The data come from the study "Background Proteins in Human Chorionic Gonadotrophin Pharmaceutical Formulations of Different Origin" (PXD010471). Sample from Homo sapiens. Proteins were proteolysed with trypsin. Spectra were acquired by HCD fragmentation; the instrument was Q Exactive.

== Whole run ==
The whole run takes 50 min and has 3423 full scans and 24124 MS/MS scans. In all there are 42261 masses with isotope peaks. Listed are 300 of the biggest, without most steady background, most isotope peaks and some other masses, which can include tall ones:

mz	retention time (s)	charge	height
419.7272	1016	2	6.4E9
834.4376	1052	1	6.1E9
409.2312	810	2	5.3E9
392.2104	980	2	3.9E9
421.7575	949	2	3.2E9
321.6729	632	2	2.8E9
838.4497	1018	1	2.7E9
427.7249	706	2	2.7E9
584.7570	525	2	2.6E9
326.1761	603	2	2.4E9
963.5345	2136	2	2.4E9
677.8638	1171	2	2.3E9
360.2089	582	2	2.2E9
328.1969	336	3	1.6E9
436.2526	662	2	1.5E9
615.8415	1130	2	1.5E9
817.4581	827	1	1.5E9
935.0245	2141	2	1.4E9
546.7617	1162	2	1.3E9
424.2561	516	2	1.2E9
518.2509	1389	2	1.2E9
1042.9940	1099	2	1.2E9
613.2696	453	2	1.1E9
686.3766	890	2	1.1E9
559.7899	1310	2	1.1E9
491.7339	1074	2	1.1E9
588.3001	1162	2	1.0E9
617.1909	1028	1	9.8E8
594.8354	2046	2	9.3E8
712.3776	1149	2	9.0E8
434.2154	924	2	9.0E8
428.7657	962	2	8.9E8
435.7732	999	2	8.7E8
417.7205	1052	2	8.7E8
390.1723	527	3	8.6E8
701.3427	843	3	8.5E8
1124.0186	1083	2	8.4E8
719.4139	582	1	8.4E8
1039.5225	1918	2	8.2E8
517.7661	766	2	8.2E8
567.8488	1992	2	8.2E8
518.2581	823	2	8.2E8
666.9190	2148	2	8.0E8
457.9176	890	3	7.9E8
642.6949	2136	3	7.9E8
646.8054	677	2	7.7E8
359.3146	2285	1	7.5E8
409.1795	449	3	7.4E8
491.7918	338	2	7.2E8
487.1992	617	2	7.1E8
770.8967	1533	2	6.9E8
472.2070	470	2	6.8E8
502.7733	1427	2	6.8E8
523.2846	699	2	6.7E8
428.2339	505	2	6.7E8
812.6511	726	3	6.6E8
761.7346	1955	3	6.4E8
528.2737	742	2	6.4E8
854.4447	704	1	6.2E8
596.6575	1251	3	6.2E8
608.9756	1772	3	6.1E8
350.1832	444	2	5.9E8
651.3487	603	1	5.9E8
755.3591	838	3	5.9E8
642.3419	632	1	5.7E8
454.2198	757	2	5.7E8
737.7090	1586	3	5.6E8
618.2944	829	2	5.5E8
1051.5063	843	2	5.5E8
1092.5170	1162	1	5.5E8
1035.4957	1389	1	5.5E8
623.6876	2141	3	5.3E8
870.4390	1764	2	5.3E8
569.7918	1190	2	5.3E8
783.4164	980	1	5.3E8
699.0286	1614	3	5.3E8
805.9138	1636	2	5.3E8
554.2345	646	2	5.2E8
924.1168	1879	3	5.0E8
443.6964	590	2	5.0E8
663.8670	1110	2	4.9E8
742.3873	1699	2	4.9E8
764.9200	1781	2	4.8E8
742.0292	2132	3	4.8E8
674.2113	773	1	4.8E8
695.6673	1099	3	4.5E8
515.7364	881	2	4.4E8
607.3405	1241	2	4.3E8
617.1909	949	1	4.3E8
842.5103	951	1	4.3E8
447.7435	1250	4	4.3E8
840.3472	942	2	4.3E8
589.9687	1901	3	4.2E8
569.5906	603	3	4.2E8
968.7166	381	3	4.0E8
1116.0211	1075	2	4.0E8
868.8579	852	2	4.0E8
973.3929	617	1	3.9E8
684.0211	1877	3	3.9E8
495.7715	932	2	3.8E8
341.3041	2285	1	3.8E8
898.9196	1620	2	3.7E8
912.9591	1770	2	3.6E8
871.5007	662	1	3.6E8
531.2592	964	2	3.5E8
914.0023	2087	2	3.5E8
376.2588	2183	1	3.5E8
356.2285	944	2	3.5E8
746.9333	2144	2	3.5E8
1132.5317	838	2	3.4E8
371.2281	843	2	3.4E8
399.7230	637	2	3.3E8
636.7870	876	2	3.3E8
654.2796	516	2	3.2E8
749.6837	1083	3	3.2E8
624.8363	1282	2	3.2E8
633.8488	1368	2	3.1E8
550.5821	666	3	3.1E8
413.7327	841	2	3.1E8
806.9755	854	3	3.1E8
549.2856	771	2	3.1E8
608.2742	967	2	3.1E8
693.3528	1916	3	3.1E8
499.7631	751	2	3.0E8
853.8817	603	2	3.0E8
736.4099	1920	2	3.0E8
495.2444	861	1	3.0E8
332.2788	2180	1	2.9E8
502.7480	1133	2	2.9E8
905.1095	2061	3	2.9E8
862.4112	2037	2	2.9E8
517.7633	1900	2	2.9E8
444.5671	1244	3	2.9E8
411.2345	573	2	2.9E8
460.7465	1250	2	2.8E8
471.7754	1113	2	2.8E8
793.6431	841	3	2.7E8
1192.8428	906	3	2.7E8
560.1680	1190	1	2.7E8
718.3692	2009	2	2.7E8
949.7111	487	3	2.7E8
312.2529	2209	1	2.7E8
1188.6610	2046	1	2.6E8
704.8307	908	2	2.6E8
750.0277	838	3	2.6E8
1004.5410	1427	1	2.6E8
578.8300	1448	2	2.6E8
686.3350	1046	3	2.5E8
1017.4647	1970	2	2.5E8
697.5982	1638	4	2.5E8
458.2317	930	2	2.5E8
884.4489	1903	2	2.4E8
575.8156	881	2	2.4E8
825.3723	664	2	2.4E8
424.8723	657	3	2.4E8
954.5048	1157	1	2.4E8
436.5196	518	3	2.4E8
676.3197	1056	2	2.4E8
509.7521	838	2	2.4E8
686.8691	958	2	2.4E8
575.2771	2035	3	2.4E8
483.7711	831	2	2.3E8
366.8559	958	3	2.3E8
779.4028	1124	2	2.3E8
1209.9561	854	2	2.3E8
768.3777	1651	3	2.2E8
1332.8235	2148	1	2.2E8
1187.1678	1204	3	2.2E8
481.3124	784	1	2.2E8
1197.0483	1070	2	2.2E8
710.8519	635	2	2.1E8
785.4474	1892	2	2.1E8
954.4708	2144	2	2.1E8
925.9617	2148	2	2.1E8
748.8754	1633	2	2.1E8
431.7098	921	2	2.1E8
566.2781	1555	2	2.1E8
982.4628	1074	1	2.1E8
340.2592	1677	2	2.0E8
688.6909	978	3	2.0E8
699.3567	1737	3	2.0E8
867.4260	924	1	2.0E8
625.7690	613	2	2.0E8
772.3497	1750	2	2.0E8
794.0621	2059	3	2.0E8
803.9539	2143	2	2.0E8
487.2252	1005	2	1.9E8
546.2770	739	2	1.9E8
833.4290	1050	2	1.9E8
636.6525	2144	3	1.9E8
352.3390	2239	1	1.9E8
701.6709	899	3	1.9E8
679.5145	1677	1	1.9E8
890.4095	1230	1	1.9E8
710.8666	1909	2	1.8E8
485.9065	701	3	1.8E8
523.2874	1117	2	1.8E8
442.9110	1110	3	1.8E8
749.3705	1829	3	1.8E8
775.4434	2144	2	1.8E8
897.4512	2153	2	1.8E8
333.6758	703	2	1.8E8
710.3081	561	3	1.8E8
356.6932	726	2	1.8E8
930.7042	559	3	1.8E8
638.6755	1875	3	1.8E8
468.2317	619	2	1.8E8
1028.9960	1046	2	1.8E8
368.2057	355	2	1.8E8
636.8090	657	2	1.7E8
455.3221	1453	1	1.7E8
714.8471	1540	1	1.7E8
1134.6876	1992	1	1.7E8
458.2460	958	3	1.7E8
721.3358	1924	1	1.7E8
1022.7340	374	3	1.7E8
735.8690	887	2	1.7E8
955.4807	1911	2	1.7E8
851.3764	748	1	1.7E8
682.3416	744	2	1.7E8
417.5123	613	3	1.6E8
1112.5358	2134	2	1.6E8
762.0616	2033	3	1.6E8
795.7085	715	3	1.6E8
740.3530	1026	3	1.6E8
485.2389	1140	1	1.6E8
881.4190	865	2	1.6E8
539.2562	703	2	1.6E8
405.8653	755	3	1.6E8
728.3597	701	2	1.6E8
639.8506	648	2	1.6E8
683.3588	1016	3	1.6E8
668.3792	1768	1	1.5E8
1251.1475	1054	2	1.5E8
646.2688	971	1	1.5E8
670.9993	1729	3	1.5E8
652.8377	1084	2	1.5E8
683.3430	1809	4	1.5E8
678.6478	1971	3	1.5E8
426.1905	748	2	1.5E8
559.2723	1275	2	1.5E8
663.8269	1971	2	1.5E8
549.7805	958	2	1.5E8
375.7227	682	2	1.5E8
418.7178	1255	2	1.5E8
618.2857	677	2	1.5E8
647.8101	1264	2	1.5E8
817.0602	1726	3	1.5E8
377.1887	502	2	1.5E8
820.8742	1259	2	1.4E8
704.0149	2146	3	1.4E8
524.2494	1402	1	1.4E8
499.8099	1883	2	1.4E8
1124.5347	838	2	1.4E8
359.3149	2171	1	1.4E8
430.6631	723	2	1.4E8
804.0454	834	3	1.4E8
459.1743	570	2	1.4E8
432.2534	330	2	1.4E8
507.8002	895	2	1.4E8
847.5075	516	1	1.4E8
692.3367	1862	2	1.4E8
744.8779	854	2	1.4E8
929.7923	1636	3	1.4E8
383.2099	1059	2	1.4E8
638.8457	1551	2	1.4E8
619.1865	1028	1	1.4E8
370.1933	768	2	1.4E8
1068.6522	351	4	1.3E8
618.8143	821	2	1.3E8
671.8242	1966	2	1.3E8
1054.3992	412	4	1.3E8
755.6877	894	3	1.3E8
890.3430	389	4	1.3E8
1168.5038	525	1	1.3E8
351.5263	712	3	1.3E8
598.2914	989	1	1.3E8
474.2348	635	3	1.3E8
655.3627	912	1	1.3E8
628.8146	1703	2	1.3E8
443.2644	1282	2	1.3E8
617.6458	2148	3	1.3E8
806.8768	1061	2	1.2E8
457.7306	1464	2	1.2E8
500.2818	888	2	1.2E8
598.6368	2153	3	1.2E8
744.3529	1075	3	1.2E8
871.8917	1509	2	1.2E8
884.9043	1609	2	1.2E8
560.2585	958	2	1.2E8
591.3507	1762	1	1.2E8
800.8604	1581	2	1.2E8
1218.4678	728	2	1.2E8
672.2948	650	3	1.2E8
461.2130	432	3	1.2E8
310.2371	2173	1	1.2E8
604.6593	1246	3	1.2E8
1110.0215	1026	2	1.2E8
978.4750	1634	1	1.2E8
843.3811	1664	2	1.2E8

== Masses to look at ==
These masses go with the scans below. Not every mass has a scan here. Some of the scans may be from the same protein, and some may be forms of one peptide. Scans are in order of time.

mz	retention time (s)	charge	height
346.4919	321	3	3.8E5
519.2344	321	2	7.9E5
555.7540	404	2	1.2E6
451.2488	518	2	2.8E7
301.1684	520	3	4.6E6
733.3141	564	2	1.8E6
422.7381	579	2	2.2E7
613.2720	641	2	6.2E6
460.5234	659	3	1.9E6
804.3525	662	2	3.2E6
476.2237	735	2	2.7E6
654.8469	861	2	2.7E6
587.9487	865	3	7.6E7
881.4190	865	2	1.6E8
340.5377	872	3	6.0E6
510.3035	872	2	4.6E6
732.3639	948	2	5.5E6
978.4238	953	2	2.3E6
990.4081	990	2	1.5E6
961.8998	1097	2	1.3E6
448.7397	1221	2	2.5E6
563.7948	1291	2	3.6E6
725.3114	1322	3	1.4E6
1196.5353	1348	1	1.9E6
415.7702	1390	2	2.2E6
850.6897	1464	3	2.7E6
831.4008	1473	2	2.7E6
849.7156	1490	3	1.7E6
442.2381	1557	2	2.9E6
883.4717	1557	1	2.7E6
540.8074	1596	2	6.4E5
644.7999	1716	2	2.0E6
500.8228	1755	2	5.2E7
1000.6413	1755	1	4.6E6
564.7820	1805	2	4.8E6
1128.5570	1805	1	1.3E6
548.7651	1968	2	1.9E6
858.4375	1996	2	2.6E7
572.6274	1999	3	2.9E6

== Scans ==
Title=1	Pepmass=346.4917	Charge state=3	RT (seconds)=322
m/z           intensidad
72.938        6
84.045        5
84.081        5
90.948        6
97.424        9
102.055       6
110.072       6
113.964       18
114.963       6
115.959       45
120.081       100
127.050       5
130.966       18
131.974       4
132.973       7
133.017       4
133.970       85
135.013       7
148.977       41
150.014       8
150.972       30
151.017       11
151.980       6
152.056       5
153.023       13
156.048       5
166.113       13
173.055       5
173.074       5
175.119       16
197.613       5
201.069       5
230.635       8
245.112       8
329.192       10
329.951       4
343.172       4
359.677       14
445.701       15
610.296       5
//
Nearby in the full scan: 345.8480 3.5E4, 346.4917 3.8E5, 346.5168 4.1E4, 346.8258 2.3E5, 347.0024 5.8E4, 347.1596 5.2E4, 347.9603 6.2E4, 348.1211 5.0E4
Identified fragments: y1 = 175.119 | y2^2 = 166.113 | y3^2 = 230.635 | y5^2 = 359.677 | y7^2 = 445.701 | imm E-H2O = 84.045 | imm E = 102.055 | imm F = 120.081
Possible identities:
1) FGDEEERR (confidence 0.85)

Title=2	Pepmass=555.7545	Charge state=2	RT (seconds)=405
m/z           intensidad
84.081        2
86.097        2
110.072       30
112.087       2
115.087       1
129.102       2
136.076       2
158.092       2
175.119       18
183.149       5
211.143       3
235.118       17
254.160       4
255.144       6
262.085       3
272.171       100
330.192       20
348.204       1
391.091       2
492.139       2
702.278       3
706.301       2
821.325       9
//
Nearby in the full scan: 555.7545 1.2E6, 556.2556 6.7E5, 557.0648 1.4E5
Identified fragments: y1 = 175.119 | y2 = 272.171 | b2 = 235.118 | b3 = 348.204 | y1-NH3 = 158.092 | y2-H2O = 254.160 | y2-NH3 = 255.144 | b3-H2O = 330.192 | b6-H2O = 706.301 | b7-H2O = 821.325 | internal-PL-CO = 183.149 | internal-PL = 211.143 | internal-TC[+57.0215] = 262.085 | internal-C[+57.0215]DD = 391.091 | internal-TC[+57.0215]DD = 492.139 | internal-PLTC[+57.0215]DD = 702.278 | imm L/I = 86.097 | imm H = 110.072 | imm R-NH3 = 112.087
Possible identities:
1) HPLTC[+57.0215]DDPR (confidence 0.98)

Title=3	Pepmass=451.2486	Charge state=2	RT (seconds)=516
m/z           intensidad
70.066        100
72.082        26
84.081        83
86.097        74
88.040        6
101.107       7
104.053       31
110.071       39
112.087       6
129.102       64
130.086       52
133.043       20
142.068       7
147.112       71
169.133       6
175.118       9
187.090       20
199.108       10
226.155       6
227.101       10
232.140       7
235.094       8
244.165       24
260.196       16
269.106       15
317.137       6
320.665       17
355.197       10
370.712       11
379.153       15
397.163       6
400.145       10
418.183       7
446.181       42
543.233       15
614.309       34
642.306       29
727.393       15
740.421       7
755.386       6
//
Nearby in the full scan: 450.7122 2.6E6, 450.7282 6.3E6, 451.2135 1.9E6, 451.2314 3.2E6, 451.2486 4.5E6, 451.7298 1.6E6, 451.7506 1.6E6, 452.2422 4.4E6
Identified fragments: y1 = 147.112 | y2 = 260.196 | b2 = 317.137 | b3 = 446.181 | b4 = 543.233 | b5 = 642.306 | b6 = 755.386 | y1-H2O = 129.102 | y1-NH3 = 130.086 | a3 = 418.183 | a5 = 614.309 | a6 = 727.393 | internal-EP-CO = 199.108 | internal-EP = 227.101 | imm P = 70.066 | imm V = 72.082 | imm K-NH3 = 84.081 | imm L/I = 86.097 | imm K = 101.107 | imm R-NH3 = 112.087 | imm C(cam) = 133.043
Possible identities:
1) RC[+57.0215]EPVLK (confidence 0.95)

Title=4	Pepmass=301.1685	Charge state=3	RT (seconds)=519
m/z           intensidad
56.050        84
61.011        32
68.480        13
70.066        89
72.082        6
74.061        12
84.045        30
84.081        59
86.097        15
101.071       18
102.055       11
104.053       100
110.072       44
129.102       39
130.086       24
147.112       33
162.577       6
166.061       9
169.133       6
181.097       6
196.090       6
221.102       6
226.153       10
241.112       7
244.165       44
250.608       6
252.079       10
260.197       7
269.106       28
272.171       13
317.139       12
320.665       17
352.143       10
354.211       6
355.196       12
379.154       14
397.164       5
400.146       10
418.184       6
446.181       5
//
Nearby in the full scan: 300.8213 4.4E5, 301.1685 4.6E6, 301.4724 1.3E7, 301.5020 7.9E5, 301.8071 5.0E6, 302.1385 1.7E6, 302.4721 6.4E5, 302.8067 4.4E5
The same neutral mass as scan 3, in a different charge state and at about the same time. Recurring here: that scan's b2, b3, y1 and y2.
Identified fragments: y1 = 147.112 | y1^2 = 74.061 | y2 = 260.197 | b2 = 317.139 | b3 = 446.181 | y1-H2O = 129.102 | y1-NH3 = 130.086 | a3 = 418.184 | imm P = 70.066 | imm V = 72.082 | imm E-H2O = 84.045 | imm K-NH3 = 84.081 | imm L/I = 86.097 | imm E = 102.055
Possible identities:
1) RC[+57.0215]EPVLK (confidence 0.80)

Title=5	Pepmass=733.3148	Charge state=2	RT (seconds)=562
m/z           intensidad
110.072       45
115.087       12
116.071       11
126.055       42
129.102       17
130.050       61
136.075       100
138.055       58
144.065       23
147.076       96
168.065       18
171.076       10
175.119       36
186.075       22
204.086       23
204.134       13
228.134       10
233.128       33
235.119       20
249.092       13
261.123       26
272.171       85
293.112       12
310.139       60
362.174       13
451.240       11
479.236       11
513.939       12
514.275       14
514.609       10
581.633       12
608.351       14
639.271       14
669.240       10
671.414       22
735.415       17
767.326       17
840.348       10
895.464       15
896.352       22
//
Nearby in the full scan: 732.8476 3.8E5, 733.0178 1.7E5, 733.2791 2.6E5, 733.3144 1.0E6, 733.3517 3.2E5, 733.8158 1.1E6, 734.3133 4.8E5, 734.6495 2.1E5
Identified fragments: y1 = 147.076 | y2 = 310.139 | b2 = 228.134 | b4 = 479.236 | b5 = 639.271 | b6 = 767.326 | y1-NH3 = 130.050 | y2-NH3 = 293.112 | a4 = 451.240 | internal-PY-CO = 233.128 | internal-PY = 261.123 | imm H = 110.072 | imm Y = 136.075
Possible identities:
1) VQNHC[+57.0215]QEPYYQ (confidence 0.99)

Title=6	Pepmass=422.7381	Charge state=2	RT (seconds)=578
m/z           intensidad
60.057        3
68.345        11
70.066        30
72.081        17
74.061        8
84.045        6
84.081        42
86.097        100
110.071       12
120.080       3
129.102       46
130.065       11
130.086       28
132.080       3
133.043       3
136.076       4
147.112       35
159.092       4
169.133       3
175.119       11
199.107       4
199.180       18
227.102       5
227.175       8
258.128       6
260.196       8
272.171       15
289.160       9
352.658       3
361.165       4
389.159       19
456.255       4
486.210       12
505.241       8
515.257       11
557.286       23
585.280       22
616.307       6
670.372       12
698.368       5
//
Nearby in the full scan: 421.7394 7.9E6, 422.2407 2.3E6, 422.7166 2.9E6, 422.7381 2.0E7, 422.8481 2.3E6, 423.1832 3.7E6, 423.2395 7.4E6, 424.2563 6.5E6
Against scan 3, this peptide measures about 57.02 Da lighter. The peaks in common include scan 3's y1 and y2. Shifted by that mass: that scan's b3 to 389.159, b4 to 486.210, b5 to 585.280, b6 to 698.368.
Identified fragments: y1 = 147.112 | y2 = 260.196 | b3 = 389.159 | b4 = 486.210 | b5 = 585.280 | b6 = 698.368 | y1-H2O = 129.102 | y1-NH3 = 130.086 | a3 = 361.165 | a5 = 557.286 | a6 = 670.372 | internal-EP-CO = 199.107 | internal-EP = 227.102 | imm P = 70.066 | imm V = 72.081 | imm E-H2O = 84.045 | imm K-NH3 = 84.081 | imm L/I = 86.097
Possible identities:
1) RCEPVLK (confidence 0.90)

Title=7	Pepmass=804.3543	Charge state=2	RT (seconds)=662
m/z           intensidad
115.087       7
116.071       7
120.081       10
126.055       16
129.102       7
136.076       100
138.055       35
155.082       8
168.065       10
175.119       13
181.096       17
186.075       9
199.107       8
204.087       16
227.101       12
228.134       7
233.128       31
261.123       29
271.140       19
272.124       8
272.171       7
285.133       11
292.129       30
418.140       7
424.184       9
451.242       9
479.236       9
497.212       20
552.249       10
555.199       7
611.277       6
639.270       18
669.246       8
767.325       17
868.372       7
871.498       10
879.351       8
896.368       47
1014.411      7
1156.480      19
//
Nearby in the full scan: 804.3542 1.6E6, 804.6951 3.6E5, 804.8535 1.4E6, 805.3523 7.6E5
Against scan 5, this peptide measures about 142.08 Da heavier. The peaks in common include that scan's b2, b4, b5 and b6.
Identified fragments: b2 = 228.134 | b4 = 479.236 | b5 = 639.270 | b6 = 767.325 | b7 = 896.368 | b8^2 = 497.212 | b9 = 1156.480 | y3-H2O = 271.140 | y3-NH3 = 272.124 | a4 = 451.242 | a7 = 868.372 | internal-C[+57.0215]QE = 418.140 | internal-PYY = 424.184 | internal-PYYQ = 552.249 | internal-HC[+57.0215]QE = 555.199 | imm Y = 136.076
Possible identities:
1) VQNHC[+57.0215]QEPYYQAA (confidence 0.99)

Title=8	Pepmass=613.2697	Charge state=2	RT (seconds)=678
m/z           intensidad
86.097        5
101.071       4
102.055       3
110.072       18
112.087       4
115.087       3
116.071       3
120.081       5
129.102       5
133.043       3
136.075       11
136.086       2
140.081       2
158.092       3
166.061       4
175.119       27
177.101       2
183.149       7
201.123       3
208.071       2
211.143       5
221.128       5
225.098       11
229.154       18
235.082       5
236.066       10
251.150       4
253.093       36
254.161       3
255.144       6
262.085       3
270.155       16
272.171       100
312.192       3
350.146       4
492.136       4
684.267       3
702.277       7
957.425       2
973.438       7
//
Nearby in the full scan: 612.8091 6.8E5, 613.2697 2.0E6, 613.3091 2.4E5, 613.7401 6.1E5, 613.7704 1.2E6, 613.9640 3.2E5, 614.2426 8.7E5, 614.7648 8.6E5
Relative to scan 2, this peptide measures about 115.03 Da heavier. Recurring here: scan 2's y1 and y2. Shifted by that mass: scan 2's b2 to 350.146 (b3 here).
Identified fragments: y1 = 175.119 | y2 = 272.171 | y8 = 973.438 | b2 = 253.093 | b3 = 350.146 | y1-NH3 = 158.092 | y2-H2O = 254.161 | y2-NH3 = 255.144 | b2-H2O = 235.082 | a2 = 225.098 | internal-PL-CO = 183.149 | internal-PL = 211.143 | internal-TC[+57.0215] = 262.085 | internal-PLT = 312.192 | internal-TC[+57.0215]DD = 492.136 | internal-PLTC[+57.0215]DD = 702.277 | imm L/I = 86.097 | imm H = 110.072 | imm R-NH3 = 112.087 | imm C(cam) = 133.043
Possible identities:
1) DHPLTC[+57.0215]DDPR (confidence 0.90)

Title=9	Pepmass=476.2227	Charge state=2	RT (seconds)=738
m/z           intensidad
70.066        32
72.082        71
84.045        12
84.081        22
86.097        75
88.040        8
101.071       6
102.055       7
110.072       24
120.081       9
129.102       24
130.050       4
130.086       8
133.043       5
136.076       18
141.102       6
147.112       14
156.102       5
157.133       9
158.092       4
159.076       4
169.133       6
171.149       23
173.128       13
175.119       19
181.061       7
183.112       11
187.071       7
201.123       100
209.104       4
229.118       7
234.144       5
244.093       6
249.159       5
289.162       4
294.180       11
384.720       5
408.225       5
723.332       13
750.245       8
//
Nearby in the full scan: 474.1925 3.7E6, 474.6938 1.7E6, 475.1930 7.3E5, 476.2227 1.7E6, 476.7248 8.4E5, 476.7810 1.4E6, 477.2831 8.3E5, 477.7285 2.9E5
Identified fragments: y1 = 147.112 | y2 = 294.180 | y3 = 408.225 | y6 = 723.332 | b2 = 229.118 | y1-H2O = 129.102 | y1-NH3 = 130.086 | a1 = 88.040 | a2 = 201.123 | imm E-H2O = 84.045 | imm K-NH3 = 84.081 | imm L/I = 86.097 | imm E = 102.055 | imm F = 120.081
Possible identities:
1) DLGEENFK (confidence 0.70)

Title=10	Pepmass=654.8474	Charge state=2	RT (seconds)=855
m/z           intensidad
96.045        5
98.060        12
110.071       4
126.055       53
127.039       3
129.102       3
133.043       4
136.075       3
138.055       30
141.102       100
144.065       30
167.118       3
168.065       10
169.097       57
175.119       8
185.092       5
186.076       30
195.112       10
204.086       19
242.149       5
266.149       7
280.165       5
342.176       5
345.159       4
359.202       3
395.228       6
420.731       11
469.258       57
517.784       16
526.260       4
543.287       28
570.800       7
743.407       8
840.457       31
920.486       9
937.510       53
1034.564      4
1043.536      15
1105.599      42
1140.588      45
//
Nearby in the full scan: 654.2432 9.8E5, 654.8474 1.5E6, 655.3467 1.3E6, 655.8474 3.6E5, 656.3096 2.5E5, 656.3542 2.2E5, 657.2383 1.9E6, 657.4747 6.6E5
Identified fragments: y1 = 175.119 | y3 = 359.202 | y5 = 543.287 | y7 = 743.407 | y8 = 840.457 | y8^2 = 420.731 | y9 = 937.510 | y9^2 = 469.258 | y10 = 1034.564 | y10^2 = 517.784 | b2 = 169.097 | b3 = 266.149 | y3-NH3 = 342.176 | y5-NH3 = 526.260 | y9-NH3 = 920.486 | a2 = 141.102 | HexNAc fragment oxonium = 138.055 | HexNAc fragment oxonium = 144.065 | HexNAc-2H2O oxonium = 168.065 | HexNAc-H2O oxonium = 186.076 | HexNAc oxonium = 204.086 | Y0 = 1105.599 | internal-PP-CO = 167.118 | internal-PS = 185.092 | internal-PP = 195.112 | internal-PPSL = 395.228
Possible identities:
1) APPPSLPSPSR, carrying O-linked sugar of composition HexNAc1 (+203.079 Da) at an undetermined site (confidence 0.90)

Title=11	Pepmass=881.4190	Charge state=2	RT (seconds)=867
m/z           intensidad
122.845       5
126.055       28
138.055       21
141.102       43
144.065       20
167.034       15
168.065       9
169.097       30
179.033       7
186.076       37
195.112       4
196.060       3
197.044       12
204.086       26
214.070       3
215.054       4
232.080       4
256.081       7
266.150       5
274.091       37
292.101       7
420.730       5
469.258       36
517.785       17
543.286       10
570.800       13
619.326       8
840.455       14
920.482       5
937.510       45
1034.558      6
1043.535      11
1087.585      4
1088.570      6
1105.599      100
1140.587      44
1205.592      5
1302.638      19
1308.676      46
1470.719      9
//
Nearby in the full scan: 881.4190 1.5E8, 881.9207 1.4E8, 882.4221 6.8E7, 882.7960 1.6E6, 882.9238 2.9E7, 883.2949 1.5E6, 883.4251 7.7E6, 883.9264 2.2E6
Identified fragments: y5 = 543.286 | y8 = 840.455 | y8^2 = 420.730 | y9 = 937.510 | y9^2 = 469.258 | y10 = 1034.558 | y10^2 = 517.785 | b2 = 169.097 | b3 = 266.150 | y9-NH3 = 920.482 | a2 = 141.102 | HexNAc fragment oxonium = 138.055 | HexNAc fragment oxonium = 144.065 | HexNAc-2H2O oxonium = 168.065 | HexNAc-H2O oxonium = 186.076 | HexNAc oxonium = 204.086 | NeuAc-H2O oxonium = 274.091 | NeuAc oxonium = 292.101 | Y0 = 1105.599 | Y1 = 1308.676 | internal-PP = 195.112
Possible identities:
1) APPPSLPSPSR with O-linked sugar of composition HexNAc1Hex1NeuAc1 (+656.228 Da); the site is not settled (confidence 0.90)

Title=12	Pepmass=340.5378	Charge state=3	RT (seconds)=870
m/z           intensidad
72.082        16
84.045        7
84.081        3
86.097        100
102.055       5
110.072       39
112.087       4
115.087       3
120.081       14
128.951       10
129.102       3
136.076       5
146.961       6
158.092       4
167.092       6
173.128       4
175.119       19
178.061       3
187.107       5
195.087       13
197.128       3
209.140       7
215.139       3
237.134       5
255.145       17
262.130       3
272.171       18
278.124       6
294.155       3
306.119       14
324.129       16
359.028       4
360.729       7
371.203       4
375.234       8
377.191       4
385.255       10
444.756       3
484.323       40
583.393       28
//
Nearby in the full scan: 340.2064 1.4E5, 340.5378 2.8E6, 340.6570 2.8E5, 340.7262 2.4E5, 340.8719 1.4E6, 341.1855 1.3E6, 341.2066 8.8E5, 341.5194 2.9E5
Identified fragments: y1 = 175.119 | y2 = 272.171 | y3 = 385.255 | y4 = 484.323 | y5 = 583.393 | y6^2 = 360.729 | y1-NH3 = 158.092 | y2-NH3 = 255.145 | y8-H2O^2 = 444.756 | a2 = 215.139 | internal-GH-CO = 167.092 | internal-GH = 195.087 | internal-HV-CO = 209.140 | internal-HV = 237.134 | internal-GHV = 294.155 | internal-EGH-H2O = 306.119 | internal-EGH = 324.129 | imm V = 72.082 | imm E-H2O = 84.045 | imm L/I = 86.097 | imm E = 102.055 | imm H = 110.072 | imm R-NH3 = 112.087
Possible identities:
1) IEGHVVIPR (confidence 0.99)

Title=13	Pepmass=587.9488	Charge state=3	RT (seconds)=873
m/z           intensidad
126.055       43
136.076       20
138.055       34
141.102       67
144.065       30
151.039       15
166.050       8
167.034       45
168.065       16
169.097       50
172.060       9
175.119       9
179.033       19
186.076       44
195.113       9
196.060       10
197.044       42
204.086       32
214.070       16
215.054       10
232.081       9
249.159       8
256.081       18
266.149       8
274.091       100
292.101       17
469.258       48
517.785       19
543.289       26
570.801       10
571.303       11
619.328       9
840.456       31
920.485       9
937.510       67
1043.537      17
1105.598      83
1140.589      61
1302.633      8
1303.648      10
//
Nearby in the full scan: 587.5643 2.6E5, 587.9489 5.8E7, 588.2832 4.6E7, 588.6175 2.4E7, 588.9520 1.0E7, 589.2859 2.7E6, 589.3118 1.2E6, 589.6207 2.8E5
Identified fragments: y1 = 175.119 | y5 = 543.289 | y8 = 840.456 | y9 = 937.510 | y9^2 = 469.258 | y10^2 = 517.785 | b2 = 169.097 | b3 = 266.149 | y9-NH3 = 920.485 | a2 = 141.102 | HexNAc fragment oxonium = 138.055 | HexNAc fragment oxonium = 144.065 | HexNAc-2H2O oxonium = 168.065 | HexNAc-H2O oxonium = 186.076 | HexNAc oxonium = 204.086 | NeuAc-H2O oxonium = 274.091 | NeuAc oxonium = 292.101 | Y0 = 1105.598 | internal-PP = 195.113
Possible identities:
1) APPPSLPSPSR, carrying O-linked sugar of composition HexNAc1Hex1NeuAc1 (+656.228 Da) at an undetermined site (confidence 0.90)

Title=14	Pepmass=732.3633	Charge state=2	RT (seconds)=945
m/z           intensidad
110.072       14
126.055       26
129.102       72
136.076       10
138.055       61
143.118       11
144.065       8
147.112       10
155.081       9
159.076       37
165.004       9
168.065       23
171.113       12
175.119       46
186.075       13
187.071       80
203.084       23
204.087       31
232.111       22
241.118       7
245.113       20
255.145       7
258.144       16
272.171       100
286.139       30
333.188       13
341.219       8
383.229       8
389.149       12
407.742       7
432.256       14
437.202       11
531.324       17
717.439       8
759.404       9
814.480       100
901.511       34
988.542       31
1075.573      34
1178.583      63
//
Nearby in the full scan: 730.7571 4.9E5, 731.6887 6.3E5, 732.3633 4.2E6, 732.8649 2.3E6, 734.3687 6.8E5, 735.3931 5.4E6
Identified fragments: y1 = 175.119 | y3 = 333.188 | y4 = 432.256 | y5 = 531.324 | y8 = 814.480 | y8^2 = 407.742 | y9 = 901.511 | y10 = 988.542 | y11 = 1075.573 | y12 = 1178.583 | b2 = 187.071 | b3 = 286.139 | b4 = 389.149 | a2 = 159.076 | a3 = 258.144 | internal-AV-CO = 143.118 | internal-AV = 171.113 | internal-VC = 203.084 | internal-PSVV = 383.229
Possible identities:
1) DAVCSSSPSVVVSAR (confidence 0.99)

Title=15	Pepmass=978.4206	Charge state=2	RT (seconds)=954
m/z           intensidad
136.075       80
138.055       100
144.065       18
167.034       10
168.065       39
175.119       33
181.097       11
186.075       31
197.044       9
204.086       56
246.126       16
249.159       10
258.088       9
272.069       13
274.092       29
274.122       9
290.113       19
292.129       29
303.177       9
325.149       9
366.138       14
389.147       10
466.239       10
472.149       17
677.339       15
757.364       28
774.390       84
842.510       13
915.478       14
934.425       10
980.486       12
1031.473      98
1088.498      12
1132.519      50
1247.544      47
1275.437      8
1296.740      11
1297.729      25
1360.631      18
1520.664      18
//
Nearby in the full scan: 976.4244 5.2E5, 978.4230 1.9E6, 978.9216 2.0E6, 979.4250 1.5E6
Identified fragments: y1 = 175.119 | y2 = 303.177 | y3 = 466.239 | y5 = 677.339 | y6 = 774.390 | y7 = 934.425 | y8 = 1031.473 | y9 = 1132.519 | y10 = 1247.544 | y11 = 1360.631 | y12 = 1520.664 | y6-NH3 = 757.364 | b3-H2O = 290.113 | internal-C[+57.0215]I-CO = 246.126 | internal-PC[+57.0215] = 258.088 | internal-C[+57.0215]I = 274.122 | internal-YQ = 292.129 | internal-C[+57.0215]ID = 389.147 | imm Y = 136.075
Possible identities:
1) GSYQC[+57.0215]IDTPC[+57.0215]PPNYQR (confidence 0.99)

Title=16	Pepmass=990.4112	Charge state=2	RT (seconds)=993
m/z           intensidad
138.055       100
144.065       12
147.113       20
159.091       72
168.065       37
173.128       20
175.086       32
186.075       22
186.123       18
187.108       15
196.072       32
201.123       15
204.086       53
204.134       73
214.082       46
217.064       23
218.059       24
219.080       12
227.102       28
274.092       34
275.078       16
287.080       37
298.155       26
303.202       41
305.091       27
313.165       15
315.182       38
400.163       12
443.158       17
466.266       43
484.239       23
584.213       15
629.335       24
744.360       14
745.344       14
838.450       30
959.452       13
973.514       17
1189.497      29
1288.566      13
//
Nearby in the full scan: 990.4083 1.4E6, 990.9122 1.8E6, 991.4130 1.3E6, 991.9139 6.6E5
Identified fragments: y1 = 147.113 | y2 = 204.134 | y3 = 303.202 | y4 = 466.266 | y6 = 744.360 | y8 = 959.452 | y10 = 1189.497 | y11 = 1288.566 | b2 = 218.059 | b3 = 305.091 | y2-H2O = 186.123 | y2-NH3 = 187.108 | b3-H2O = 287.080 | b4-H2O = 400.163
Possible identities:
1) GC[+57.0215]SLNC[+57.0215]VDDSQDYYVGK (confidence 0.99)

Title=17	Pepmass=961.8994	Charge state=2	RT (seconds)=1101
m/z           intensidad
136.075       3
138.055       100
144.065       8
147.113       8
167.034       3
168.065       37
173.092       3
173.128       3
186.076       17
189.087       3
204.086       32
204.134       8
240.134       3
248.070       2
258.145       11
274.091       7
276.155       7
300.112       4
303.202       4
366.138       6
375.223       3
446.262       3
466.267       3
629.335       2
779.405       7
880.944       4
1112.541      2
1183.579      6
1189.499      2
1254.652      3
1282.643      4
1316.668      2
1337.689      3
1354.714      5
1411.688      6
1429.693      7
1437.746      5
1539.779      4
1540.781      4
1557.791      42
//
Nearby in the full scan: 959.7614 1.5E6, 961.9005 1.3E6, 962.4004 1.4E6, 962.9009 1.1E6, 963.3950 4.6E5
Against scan 16, the neutral mass is about 57.02 Da lighter. Recurring here: scan 16's y1, y2, y3, y4 and y10. Shifted by that mass: scan 16's b3 to 248.070 (b2 here).
Identified fragments: y1 = 147.113 | y2 = 204.134 | y3 = 303.202 | y4 = 466.267 | y5 = 629.335 | y10 = 1189.499 | b2 = 248.070 | imm Y = 136.075
Possible identities:
1) C[+57.0215]SLNC[+57.0215]VDDSQDYYVGK (confidence 0.90)

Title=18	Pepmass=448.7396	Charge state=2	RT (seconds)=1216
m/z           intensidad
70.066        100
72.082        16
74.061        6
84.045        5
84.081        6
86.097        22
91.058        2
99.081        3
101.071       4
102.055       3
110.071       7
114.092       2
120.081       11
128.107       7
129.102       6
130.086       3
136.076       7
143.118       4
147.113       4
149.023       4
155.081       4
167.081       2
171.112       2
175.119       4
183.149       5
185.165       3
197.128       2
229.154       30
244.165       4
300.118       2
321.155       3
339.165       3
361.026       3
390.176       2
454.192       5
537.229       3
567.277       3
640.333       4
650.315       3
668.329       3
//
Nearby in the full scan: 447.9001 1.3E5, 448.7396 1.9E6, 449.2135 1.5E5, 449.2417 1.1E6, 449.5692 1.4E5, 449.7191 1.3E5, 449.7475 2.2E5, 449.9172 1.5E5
Identified fragments: none made
Possible identities: unknown

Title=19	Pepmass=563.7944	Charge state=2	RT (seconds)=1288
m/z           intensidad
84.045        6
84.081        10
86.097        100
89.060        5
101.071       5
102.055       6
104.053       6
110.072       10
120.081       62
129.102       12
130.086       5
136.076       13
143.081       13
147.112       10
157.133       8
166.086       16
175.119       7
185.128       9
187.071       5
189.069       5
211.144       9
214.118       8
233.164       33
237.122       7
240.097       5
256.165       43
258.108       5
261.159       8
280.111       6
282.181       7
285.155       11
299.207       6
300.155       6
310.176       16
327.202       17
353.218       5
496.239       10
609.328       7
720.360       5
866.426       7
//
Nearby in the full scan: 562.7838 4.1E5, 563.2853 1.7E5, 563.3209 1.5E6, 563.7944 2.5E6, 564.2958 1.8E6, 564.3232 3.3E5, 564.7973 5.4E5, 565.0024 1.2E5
Identified fragments: y1 = 147.112 | y2 = 310.176 | y4 = 496.239 | y5 = 609.328 | y7 = 866.426 | b2 = 261.159 | y1-H2O = 129.102 | y1-NH3 = 130.086 | y6-NH3 = 720.360 | a2 = 233.164 | internal-GE = 187.071 | internal-EQ-H2O = 240.097 | internal-EQ = 258.108 | internal-LGE = 300.155 | imm E-H2O = 84.045 | imm K-NH3 = 84.081 | imm L/I = 86.097 | imm Q = 101.071 | imm E = 102.055 | imm F = 120.081 | imm Y = 136.076
Possible identities:
1) LFEQLGEYK (confidence 0.99)

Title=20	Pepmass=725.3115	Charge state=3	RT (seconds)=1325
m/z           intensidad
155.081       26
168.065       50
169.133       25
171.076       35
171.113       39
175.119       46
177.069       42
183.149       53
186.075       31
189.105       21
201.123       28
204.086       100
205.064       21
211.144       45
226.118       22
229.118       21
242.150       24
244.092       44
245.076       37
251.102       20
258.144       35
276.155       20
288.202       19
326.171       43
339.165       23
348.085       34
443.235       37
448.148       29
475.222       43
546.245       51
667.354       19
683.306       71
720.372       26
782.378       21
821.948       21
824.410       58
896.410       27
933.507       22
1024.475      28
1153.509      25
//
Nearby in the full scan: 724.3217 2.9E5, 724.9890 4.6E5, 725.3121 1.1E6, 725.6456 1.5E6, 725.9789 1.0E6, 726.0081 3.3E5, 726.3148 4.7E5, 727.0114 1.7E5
Identified fragments: y1 = 175.119 | y4 = 443.235 | y5 = 546.245 | y6 = 683.306 | y7 = 782.378 | y8 = 896.410 | y9 = 1024.475 | y10 = 1153.509 | b2 = 205.064 | b4 = 448.148 | a2 = 177.069 | internal-DEC = 348.085
Possible identities:
1) TCQDIDECLEQNVHCGPNR (confidence 0.99)

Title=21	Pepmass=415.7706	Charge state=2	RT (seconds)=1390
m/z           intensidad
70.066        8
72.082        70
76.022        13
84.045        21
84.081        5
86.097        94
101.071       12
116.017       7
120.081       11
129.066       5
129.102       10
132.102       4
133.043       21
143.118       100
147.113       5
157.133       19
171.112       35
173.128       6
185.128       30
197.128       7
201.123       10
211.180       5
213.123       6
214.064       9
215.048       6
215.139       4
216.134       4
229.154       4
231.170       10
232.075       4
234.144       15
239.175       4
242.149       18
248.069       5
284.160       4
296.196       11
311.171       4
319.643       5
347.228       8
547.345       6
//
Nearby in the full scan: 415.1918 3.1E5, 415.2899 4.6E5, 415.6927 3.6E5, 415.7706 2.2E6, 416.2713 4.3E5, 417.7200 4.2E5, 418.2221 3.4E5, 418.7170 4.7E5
Identified fragments: y1 = 147.113 | y2 = 234.144 | y3 = 347.228 | y5 = 547.345 | b2 = 171.112 | y1-H2O = 129.102 | y2-H2O = 216.134 | y4-NH3^2 = 215.139 | a2 = 143.118 | internal-TV-CO = 173.128 | internal-TV = 201.123 | imm V = 72.082 | imm K-NH3 = 84.081 | imm L/I = 86.097
Possible identities:
1) GLLTVISK (confidence 0.98)

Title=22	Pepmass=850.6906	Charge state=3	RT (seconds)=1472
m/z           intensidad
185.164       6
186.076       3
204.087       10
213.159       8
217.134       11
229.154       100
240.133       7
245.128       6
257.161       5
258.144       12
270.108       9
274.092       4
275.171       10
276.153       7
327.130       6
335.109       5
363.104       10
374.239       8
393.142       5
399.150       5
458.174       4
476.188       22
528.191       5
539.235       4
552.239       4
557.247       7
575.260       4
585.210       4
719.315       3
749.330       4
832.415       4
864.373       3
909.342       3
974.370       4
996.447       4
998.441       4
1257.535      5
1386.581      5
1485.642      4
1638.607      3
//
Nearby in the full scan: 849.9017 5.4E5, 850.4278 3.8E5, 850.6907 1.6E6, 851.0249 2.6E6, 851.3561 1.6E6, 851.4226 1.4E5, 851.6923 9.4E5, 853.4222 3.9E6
Identified fragments: y2 = 229.154 | b2 = 245.128 | b13 = 1638.607 | b17-NH3^2 = 974.370 | a2 = 217.134 | internal-PGD = 270.108 | internal-GPGD = 327.130 | internal-PGDE = 399.150 | internal-PGDEE = 528.191 | internal-PPQND = 552.239
Possible identities:
1) FPPQNDHNHMC[+57.0215]MEGPGDEEVPL (confidence 0.60)

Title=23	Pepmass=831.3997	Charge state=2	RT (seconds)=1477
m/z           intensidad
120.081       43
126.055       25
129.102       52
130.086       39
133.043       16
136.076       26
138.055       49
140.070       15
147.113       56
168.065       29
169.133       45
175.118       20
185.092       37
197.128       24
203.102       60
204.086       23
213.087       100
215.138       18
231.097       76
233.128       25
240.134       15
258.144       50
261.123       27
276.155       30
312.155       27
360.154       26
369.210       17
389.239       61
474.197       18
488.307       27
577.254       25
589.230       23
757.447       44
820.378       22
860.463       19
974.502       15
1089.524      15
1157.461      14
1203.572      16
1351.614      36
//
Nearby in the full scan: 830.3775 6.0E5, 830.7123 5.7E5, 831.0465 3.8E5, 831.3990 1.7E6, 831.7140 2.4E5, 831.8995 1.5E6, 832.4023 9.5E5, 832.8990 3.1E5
Identified fragments: y1 = 147.113 | y2 = 276.155 | y3 = 389.239 | y4 = 488.307 | y7 = 757.447 | y9 = 974.502 | y10 = 1089.524 | y11 = 1203.572 | b2 = 197.128 | b3 = 312.155 | y1-H2O = 129.102 | y1-NH3 = 130.086 | y2-H2O = 258.144 | b11-NH3 = 1157.461 | a2 = 169.133 | internal-PD-CO = 185.092 | internal-PD = 213.087 | internal-PDF = 360.154 | internal-PTAV = 369.210 | internal-PDFN = 474.197 | imm F = 120.081
Possible identities:
1) VPDFNDNCPTAVLEK (confidence 0.99)

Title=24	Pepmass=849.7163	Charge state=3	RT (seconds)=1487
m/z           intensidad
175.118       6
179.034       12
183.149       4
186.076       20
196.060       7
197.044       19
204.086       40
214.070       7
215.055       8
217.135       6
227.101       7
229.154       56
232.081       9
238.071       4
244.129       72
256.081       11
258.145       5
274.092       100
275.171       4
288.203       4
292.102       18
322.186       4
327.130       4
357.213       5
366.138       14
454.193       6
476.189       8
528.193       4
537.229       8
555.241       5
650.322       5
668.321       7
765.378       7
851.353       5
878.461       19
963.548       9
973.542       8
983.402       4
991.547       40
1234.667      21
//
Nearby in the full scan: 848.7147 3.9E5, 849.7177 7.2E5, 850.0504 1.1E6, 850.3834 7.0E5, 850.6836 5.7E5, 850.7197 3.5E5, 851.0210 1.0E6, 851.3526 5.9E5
Identified fragments: none made
Possible identities: no peptide assigned

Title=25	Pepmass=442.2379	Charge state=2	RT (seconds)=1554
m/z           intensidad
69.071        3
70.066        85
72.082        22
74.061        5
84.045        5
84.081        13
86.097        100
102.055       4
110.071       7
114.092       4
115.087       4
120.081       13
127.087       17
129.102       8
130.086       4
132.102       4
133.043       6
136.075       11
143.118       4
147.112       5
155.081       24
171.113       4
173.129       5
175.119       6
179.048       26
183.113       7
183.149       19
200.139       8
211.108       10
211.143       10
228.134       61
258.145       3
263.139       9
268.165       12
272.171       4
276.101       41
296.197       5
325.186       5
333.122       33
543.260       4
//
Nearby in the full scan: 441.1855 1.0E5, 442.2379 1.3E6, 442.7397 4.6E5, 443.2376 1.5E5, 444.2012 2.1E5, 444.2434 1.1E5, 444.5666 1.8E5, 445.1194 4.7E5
Identified fragments: y1 = 179.048 | y2 = 276.101 | y3 = 333.122 | y5 = 543.260 | b2 = 228.134 | b2-NH3 = 211.108 | a2 = 200.139 | internal-GP-CO = 127.087 | internal-IG-CO = 143.118 | internal-GP = 155.081 | internal-IG = 171.113 | internal-IP-CO = 183.149 | internal-IP = 211.143 | internal-PIG = 268.165 | internal-NIP = 325.186 | imm P = 70.066 | imm L/I = 86.097 | imm C(cam) = 133.043
Possible identities:
1) INIPIGPC[+57.0215] (confidence 0.98)

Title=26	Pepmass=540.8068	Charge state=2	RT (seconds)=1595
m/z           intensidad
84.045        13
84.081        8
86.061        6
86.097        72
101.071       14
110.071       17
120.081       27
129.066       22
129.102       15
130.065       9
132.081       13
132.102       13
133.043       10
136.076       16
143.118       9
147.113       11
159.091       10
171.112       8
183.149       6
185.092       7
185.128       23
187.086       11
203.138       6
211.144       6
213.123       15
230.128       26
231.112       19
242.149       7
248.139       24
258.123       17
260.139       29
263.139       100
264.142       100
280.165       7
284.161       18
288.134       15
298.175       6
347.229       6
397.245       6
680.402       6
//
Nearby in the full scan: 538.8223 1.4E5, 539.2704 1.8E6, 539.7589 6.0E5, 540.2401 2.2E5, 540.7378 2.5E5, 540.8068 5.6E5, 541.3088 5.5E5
Identified fragments: y1 = 147.113 | y3 = 347.229 | y6 = 680.402 | y7^2 = 397.245 | b2 = 288.134 | y1-H2O = 129.102 | a2 = 260.139 | imm K-NH3 = 84.081 | imm L/I = 86.097 | imm Y = 136.076 | imm W = 159.091
Possible identities:
1) TWIGIYTVK (confidence 0.65)

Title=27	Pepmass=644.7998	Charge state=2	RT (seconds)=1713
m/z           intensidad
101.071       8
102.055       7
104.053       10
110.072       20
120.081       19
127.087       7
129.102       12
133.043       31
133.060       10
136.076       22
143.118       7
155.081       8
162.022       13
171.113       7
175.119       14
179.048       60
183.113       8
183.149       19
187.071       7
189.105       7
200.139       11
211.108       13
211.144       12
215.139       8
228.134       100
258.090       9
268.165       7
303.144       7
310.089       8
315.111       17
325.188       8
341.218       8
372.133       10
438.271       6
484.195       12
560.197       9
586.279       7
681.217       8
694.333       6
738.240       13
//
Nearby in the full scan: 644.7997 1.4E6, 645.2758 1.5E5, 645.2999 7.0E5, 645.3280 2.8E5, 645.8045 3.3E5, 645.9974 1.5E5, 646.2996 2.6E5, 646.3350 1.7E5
Against scan 25, the neutral mass is about 405.12 Da heavier. Shared peaks include that scan's b2 and y1. Moved by the same mass: that scan's y2 to 681.217 (y6 here), y3 to 738.240 (y7 here).
Identified fragments: y1 = 179.048 | y2 = 310.089 | y6 = 681.217 | y7 = 738.240 | b2 = 228.134 | b3 = 341.218 | b4 = 438.271 | b2-NH3 = 211.108 | a2 = 200.139 | internal-GP-CO = 127.087 | internal-IG-CO = 143.118 | internal-GP = 155.081 | internal-IG = 171.113 | internal-IP-CO = 183.149 | internal-IP = 211.144 | internal-PC[+57.0215] = 258.090 | internal-PIG = 268.165 | internal-GPC[+57.0215] = 315.111 | internal-NIP = 325.188 | internal-GPC[+57.0215]G = 372.133 | imm M = 104.053 | imm C(cam) = 133.043
Possible identities:
1) INIPIGPC[+57.0215]GGMC[+57.0215] (confidence 0.99)

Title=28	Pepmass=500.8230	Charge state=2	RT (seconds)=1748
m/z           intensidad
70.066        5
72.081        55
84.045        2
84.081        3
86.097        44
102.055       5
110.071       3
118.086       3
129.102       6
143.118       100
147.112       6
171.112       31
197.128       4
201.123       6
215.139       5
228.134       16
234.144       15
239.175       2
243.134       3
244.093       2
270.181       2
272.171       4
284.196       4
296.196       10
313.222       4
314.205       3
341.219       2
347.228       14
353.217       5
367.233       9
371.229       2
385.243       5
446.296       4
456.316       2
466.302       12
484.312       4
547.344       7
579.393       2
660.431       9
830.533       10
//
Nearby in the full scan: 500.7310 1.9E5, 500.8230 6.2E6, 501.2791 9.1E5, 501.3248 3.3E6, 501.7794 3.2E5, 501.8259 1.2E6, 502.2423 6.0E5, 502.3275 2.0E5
Against scan 21, the neutral mass is about 170.10 Da heavier. Shared peaks include that scan's y1, y2, y3 and y5. Moved by the same mass: scan 21's b2 to 341.219 (b4 here).
Identified fragments: y1 = 147.112 | y2 = 234.144 | y3 = 347.228 | y4 = 446.296 | y5 = 547.344 | y6 = 660.431 | y8 = 830.533 | b2 = 171.112 | b3 = 228.134 | b4 = 341.219 | y1-H2O = 129.102 | a2 = 143.118 | a4 = 313.222 | internal-LT-H2O = 197.128 | internal-TV = 201.123 | internal-LT = 215.139 | internal-VGL = 270.181 | internal-GLL = 284.196 | internal-LTV-H2O = 296.196 | internal-LTV = 314.205 | internal-GLLT = 385.243 | imm V = 72.081 | imm K-NH3 = 84.081 | imm L/I = 86.097
Possible identities:
1) AVGLLTVISK (confidence 0.99)

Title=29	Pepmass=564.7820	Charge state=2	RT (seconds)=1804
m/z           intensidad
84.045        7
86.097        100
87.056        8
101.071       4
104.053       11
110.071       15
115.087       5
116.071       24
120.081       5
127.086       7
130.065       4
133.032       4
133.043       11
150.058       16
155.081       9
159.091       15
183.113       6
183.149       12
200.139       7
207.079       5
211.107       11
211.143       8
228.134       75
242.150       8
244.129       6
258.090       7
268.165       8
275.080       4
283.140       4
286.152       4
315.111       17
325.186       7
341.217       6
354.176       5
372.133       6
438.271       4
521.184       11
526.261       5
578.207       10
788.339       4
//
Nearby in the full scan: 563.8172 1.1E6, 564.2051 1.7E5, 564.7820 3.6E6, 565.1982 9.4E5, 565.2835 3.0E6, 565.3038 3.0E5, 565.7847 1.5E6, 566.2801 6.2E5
Relative to scan 27, the neutral mass is about 160.04 Da lighter. Shared peaks include scan 27's b2, b3 and b4. Moved by the same mass: scan 27's y2 to 150.058 (y1 here), y6 to 521.184 (y5 here), y7 to 578.207 (y6 here).
Identified fragments: y1 = 150.058 | y2 = 207.079 | y5 = 521.184 | y6 = 578.207 | y8 = 788.339 | b2 = 228.134 | b3 = 341.217 | b4 = 438.271 | b2-NH3 = 211.107 | a2 = 200.139 | internal-GP-CO = 127.086 | internal-GP = 155.081 | internal-IP-CO = 183.149 | internal-IP = 211.143 | internal-PC[+57.0215] = 258.090 | internal-PIG = 268.165 | internal-C[+57.0215]GG = 275.080 | internal-GPC[+57.0215] = 315.111 | internal-NIP = 325.186 | internal-GPC[+57.0215]G = 372.133 | imm L/I = 86.097 | imm N = 87.056 | imm M = 104.053 | imm C(cam) = 133.043
Possible identities:
1) INIPIGPC[+57.0215]GGM (confidence 0.99)

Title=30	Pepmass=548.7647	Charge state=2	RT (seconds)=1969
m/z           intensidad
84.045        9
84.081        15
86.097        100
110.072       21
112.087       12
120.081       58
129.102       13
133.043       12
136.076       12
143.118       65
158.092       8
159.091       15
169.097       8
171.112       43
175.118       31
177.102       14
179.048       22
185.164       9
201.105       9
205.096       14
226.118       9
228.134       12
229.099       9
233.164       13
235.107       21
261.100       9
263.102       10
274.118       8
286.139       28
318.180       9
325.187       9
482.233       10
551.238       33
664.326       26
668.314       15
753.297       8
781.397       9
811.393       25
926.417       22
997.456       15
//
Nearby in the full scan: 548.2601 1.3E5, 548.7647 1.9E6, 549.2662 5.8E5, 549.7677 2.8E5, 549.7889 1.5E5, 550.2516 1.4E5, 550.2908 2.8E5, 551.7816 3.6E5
Identified fragments: y1 = 175.118 | y4 = 551.238 | y5 = 664.326 | y6 = 811.393 | y7 = 926.417 | y8 = 997.456 | b2 = 171.112 | b3 = 286.139 | y1-NH3 = 158.092 | y2-NH3 = 261.100 | a2 = 143.118 | internal-DF-CO = 235.107 | internal-DF = 263.102 | internal-SW = 274.118 | imm L/I = 86.097 | imm R-NH3 = 112.087 | imm F = 120.081 | imm W = 159.091
Possible identities:
1) VADFLSWCR (confidence 0.99)

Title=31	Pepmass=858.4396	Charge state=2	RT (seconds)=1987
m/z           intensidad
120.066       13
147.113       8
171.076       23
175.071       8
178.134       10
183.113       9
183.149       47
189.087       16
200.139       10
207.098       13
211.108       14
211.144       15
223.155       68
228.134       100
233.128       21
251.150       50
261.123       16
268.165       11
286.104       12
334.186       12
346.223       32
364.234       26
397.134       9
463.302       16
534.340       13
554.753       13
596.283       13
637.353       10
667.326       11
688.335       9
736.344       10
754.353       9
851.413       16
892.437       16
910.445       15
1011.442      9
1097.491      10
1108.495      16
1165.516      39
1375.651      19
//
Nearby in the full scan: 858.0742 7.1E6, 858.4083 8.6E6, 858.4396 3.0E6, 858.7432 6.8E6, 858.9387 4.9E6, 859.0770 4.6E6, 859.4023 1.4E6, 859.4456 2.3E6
Compared with scan 27, this peptide measures about 427.28 Da heavier. Shared peaks include that scan's b2. Shifted by that mass: that scan's y6 to 1108.495 (y10 here), y7 to 1165.516 (y11 here).
Identified fragments: y1 = 147.113 | y8 = 851.413 | y9 = 1011.442 | y10 = 1108.495 | y10^2 = 554.753 | y11 = 1165.516 | y13 = 1375.651 | y13^2 = 688.335 | b2 = 228.134 | b2-NH3 = 211.108 | a2 = 200.139 | internal-PIG = 268.165
Possible identities:
1) INIPIGPC[+57.0215]GGMC[+57.0215]LSVK (confidence 0.90)

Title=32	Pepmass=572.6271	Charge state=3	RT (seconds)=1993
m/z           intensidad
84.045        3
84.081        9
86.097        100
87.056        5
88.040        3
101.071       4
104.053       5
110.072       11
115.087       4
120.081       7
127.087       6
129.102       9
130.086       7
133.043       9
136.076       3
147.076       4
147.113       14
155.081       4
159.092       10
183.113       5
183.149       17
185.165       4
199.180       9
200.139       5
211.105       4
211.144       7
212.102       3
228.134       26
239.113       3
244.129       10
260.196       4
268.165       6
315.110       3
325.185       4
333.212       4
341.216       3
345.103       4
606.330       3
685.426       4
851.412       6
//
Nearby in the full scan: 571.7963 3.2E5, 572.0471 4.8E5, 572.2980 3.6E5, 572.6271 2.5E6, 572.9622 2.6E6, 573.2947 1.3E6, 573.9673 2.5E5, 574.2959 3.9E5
The same neutral mass as scan 31, in a different charge state and at about the same time. Shared peaks include scan 31's b2, y1 and y8.
Identified fragments: y1 = 147.113 | y3 = 333.212 | y5 = 606.330 | y8 = 851.412 | b2 = 228.134 | b3 = 341.216 | y1-H2O = 129.102 | y1-NH3 = 130.086 | b2-NH3 = 211.105 | a2 = 200.139 | internal-GP-CO = 127.087 | internal-GP = 155.081 | internal-IP-CO = 183.149 | internal-IP = 211.144 | internal-PIG = 268.165 | internal-GPC[+57.0215] = 315.110 | internal-NIP = 325.185 | imm K-NH3 = 84.081 | imm L/I = 86.097 | imm N = 87.056 | imm M = 104.053 | imm C(cam) = 133.043
Possible identities:
1) INIPIGPC[+57.0215]GGMC[+57.0215]LSVK (confidence 0.90)

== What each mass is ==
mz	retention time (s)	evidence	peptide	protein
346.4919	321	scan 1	FGDEEERR	FZD4
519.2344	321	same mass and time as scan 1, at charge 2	FGDEEERR	FZD4
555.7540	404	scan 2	HPLTC[+57.0215]DDPR	CGB2 (or a close relative)
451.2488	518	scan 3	RC[+57.0215]EPVLK	FZD4
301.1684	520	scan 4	RC[+57.0215]EPVLK (uncertain)	FZD4, if the peptide is right
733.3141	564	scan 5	VQNHC[+57.0215]QEPYYQ	C1RL
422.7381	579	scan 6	RCEPVLK	FZD4
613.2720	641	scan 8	DHPLTC[+57.0215]DDPR	CGB2 (or a close relative)
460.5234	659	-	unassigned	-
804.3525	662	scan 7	VQNHC[+57.0215]QEPYYQAA	C1RL
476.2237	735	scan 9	DLGEENFK (uncertain)	ALB, if the peptide is right
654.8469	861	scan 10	APPPSLPSPSR with O-linked sugar of composition HexNAc1 (+203.079 Da); the site is not settled	CGB2 (or a close relative)
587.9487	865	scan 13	APPPSLPSPSR, carrying O-linked sugar of composition HexNAc1Hex1NeuAc1 (+656.228 Da) at an undetermined site	CGB2 (or a close relative)
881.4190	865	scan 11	APPPSLPSPSR, carrying O-linked sugar of composition HexNAc1Hex1NeuAc1 (+656.228 Da) at an undetermined site	CGB2 (or a close relative)
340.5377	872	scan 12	IEGHVVIPR	CD44
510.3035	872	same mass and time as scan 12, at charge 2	IEGHVVIPR	CD44
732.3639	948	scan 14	DAVCSSSPSVVVSAR	DSG3
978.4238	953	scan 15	GSYQC[+57.0215]IDTPC[+57.0215]PPNYQR	HMCN1
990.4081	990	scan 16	GC[+57.0215]SLNC[+57.0215]VDDSQDYYVGK	PSCA
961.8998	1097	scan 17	C[+57.0215]SLNC[+57.0215]VDDSQDYYVGK	PSCA
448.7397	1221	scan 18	unassigned	-
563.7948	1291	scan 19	LFEQLGEYK	ALB
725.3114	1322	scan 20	TCQDIDECLEQNVHCGPNR	HMCN1
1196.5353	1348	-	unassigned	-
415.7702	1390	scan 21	GLLTVISK	PSCA
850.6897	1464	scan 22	FPPQNDHNHMC[+57.0215]MEGPGDEEVPL (uncertain)	FZD4, if the peptide is right
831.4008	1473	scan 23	VPDFNDNCPTAVLEK	DSG3
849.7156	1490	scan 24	unassigned	-
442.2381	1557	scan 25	INIPIGPC[+57.0215]	FZD4
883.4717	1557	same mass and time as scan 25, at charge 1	INIPIGPC[+57.0215]	FZD4
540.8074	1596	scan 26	TWIGIYTVK (uncertain)	EPDR1, if the peptide is right
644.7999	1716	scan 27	INIPIGPC[+57.0215]GGMC[+57.0215]	FZD4
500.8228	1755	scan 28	AVGLLTVISK	PSCA
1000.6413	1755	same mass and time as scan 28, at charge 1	AVGLLTVISK	PSCA
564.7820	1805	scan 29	INIPIGPC[+57.0215]GGM	FZD4
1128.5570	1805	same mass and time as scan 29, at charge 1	INIPIGPC[+57.0215]GGM	FZD4
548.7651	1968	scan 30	VADFLSWCR	BST1
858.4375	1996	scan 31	INIPIGPC[+57.0215]GGMC[+57.0215]LSVK	FZD4
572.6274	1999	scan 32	INIPIGPC[+57.0215]GGMC[+57.0215]LSVK	FZD4

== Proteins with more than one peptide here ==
- Scans 1, 3, 6, 25, 27, 29, 31 and 32: 6 peptides of Frizzled-4 (FZD4, Q9ULV1). These scans cover residues 37-44, 110-125 and 127-133 of its 537 residues. Scans 4 and 22 may belong here too.
- Scans 2, 8, 10, 11 and 13: 3 peptides of Choriogonadotropin subunit beta variant 2 (CGB2, Q6NT52). These scans cover residues 123-132 and 141-151 of its 163 residues. Each could also come from a close relative.
- Scans 5 and 7: 2 peptides of Complement C1r subcomponent-like protein (C1RL, Q9NZP8). These scans cover residues 191-203 of its 487 residues.
- Scans 14 and 23: 2 peptides of Desmoglein-3 (DSG3, P32926). These scans cover residues 485-514 of its 999 residues.
- Scans 15 and 20: 2 peptides of Hemicentin-1 (HMCN1, Q96RW7). These scans cover residues 5469-5487 and 5494-5509 of its 5635 residues.
- Scans 16, 17, 21 and 28: 4 peptides of Prostate stem cell antigen (PSCA, O43653). These scans cover residues 46-72 of its 114 residues.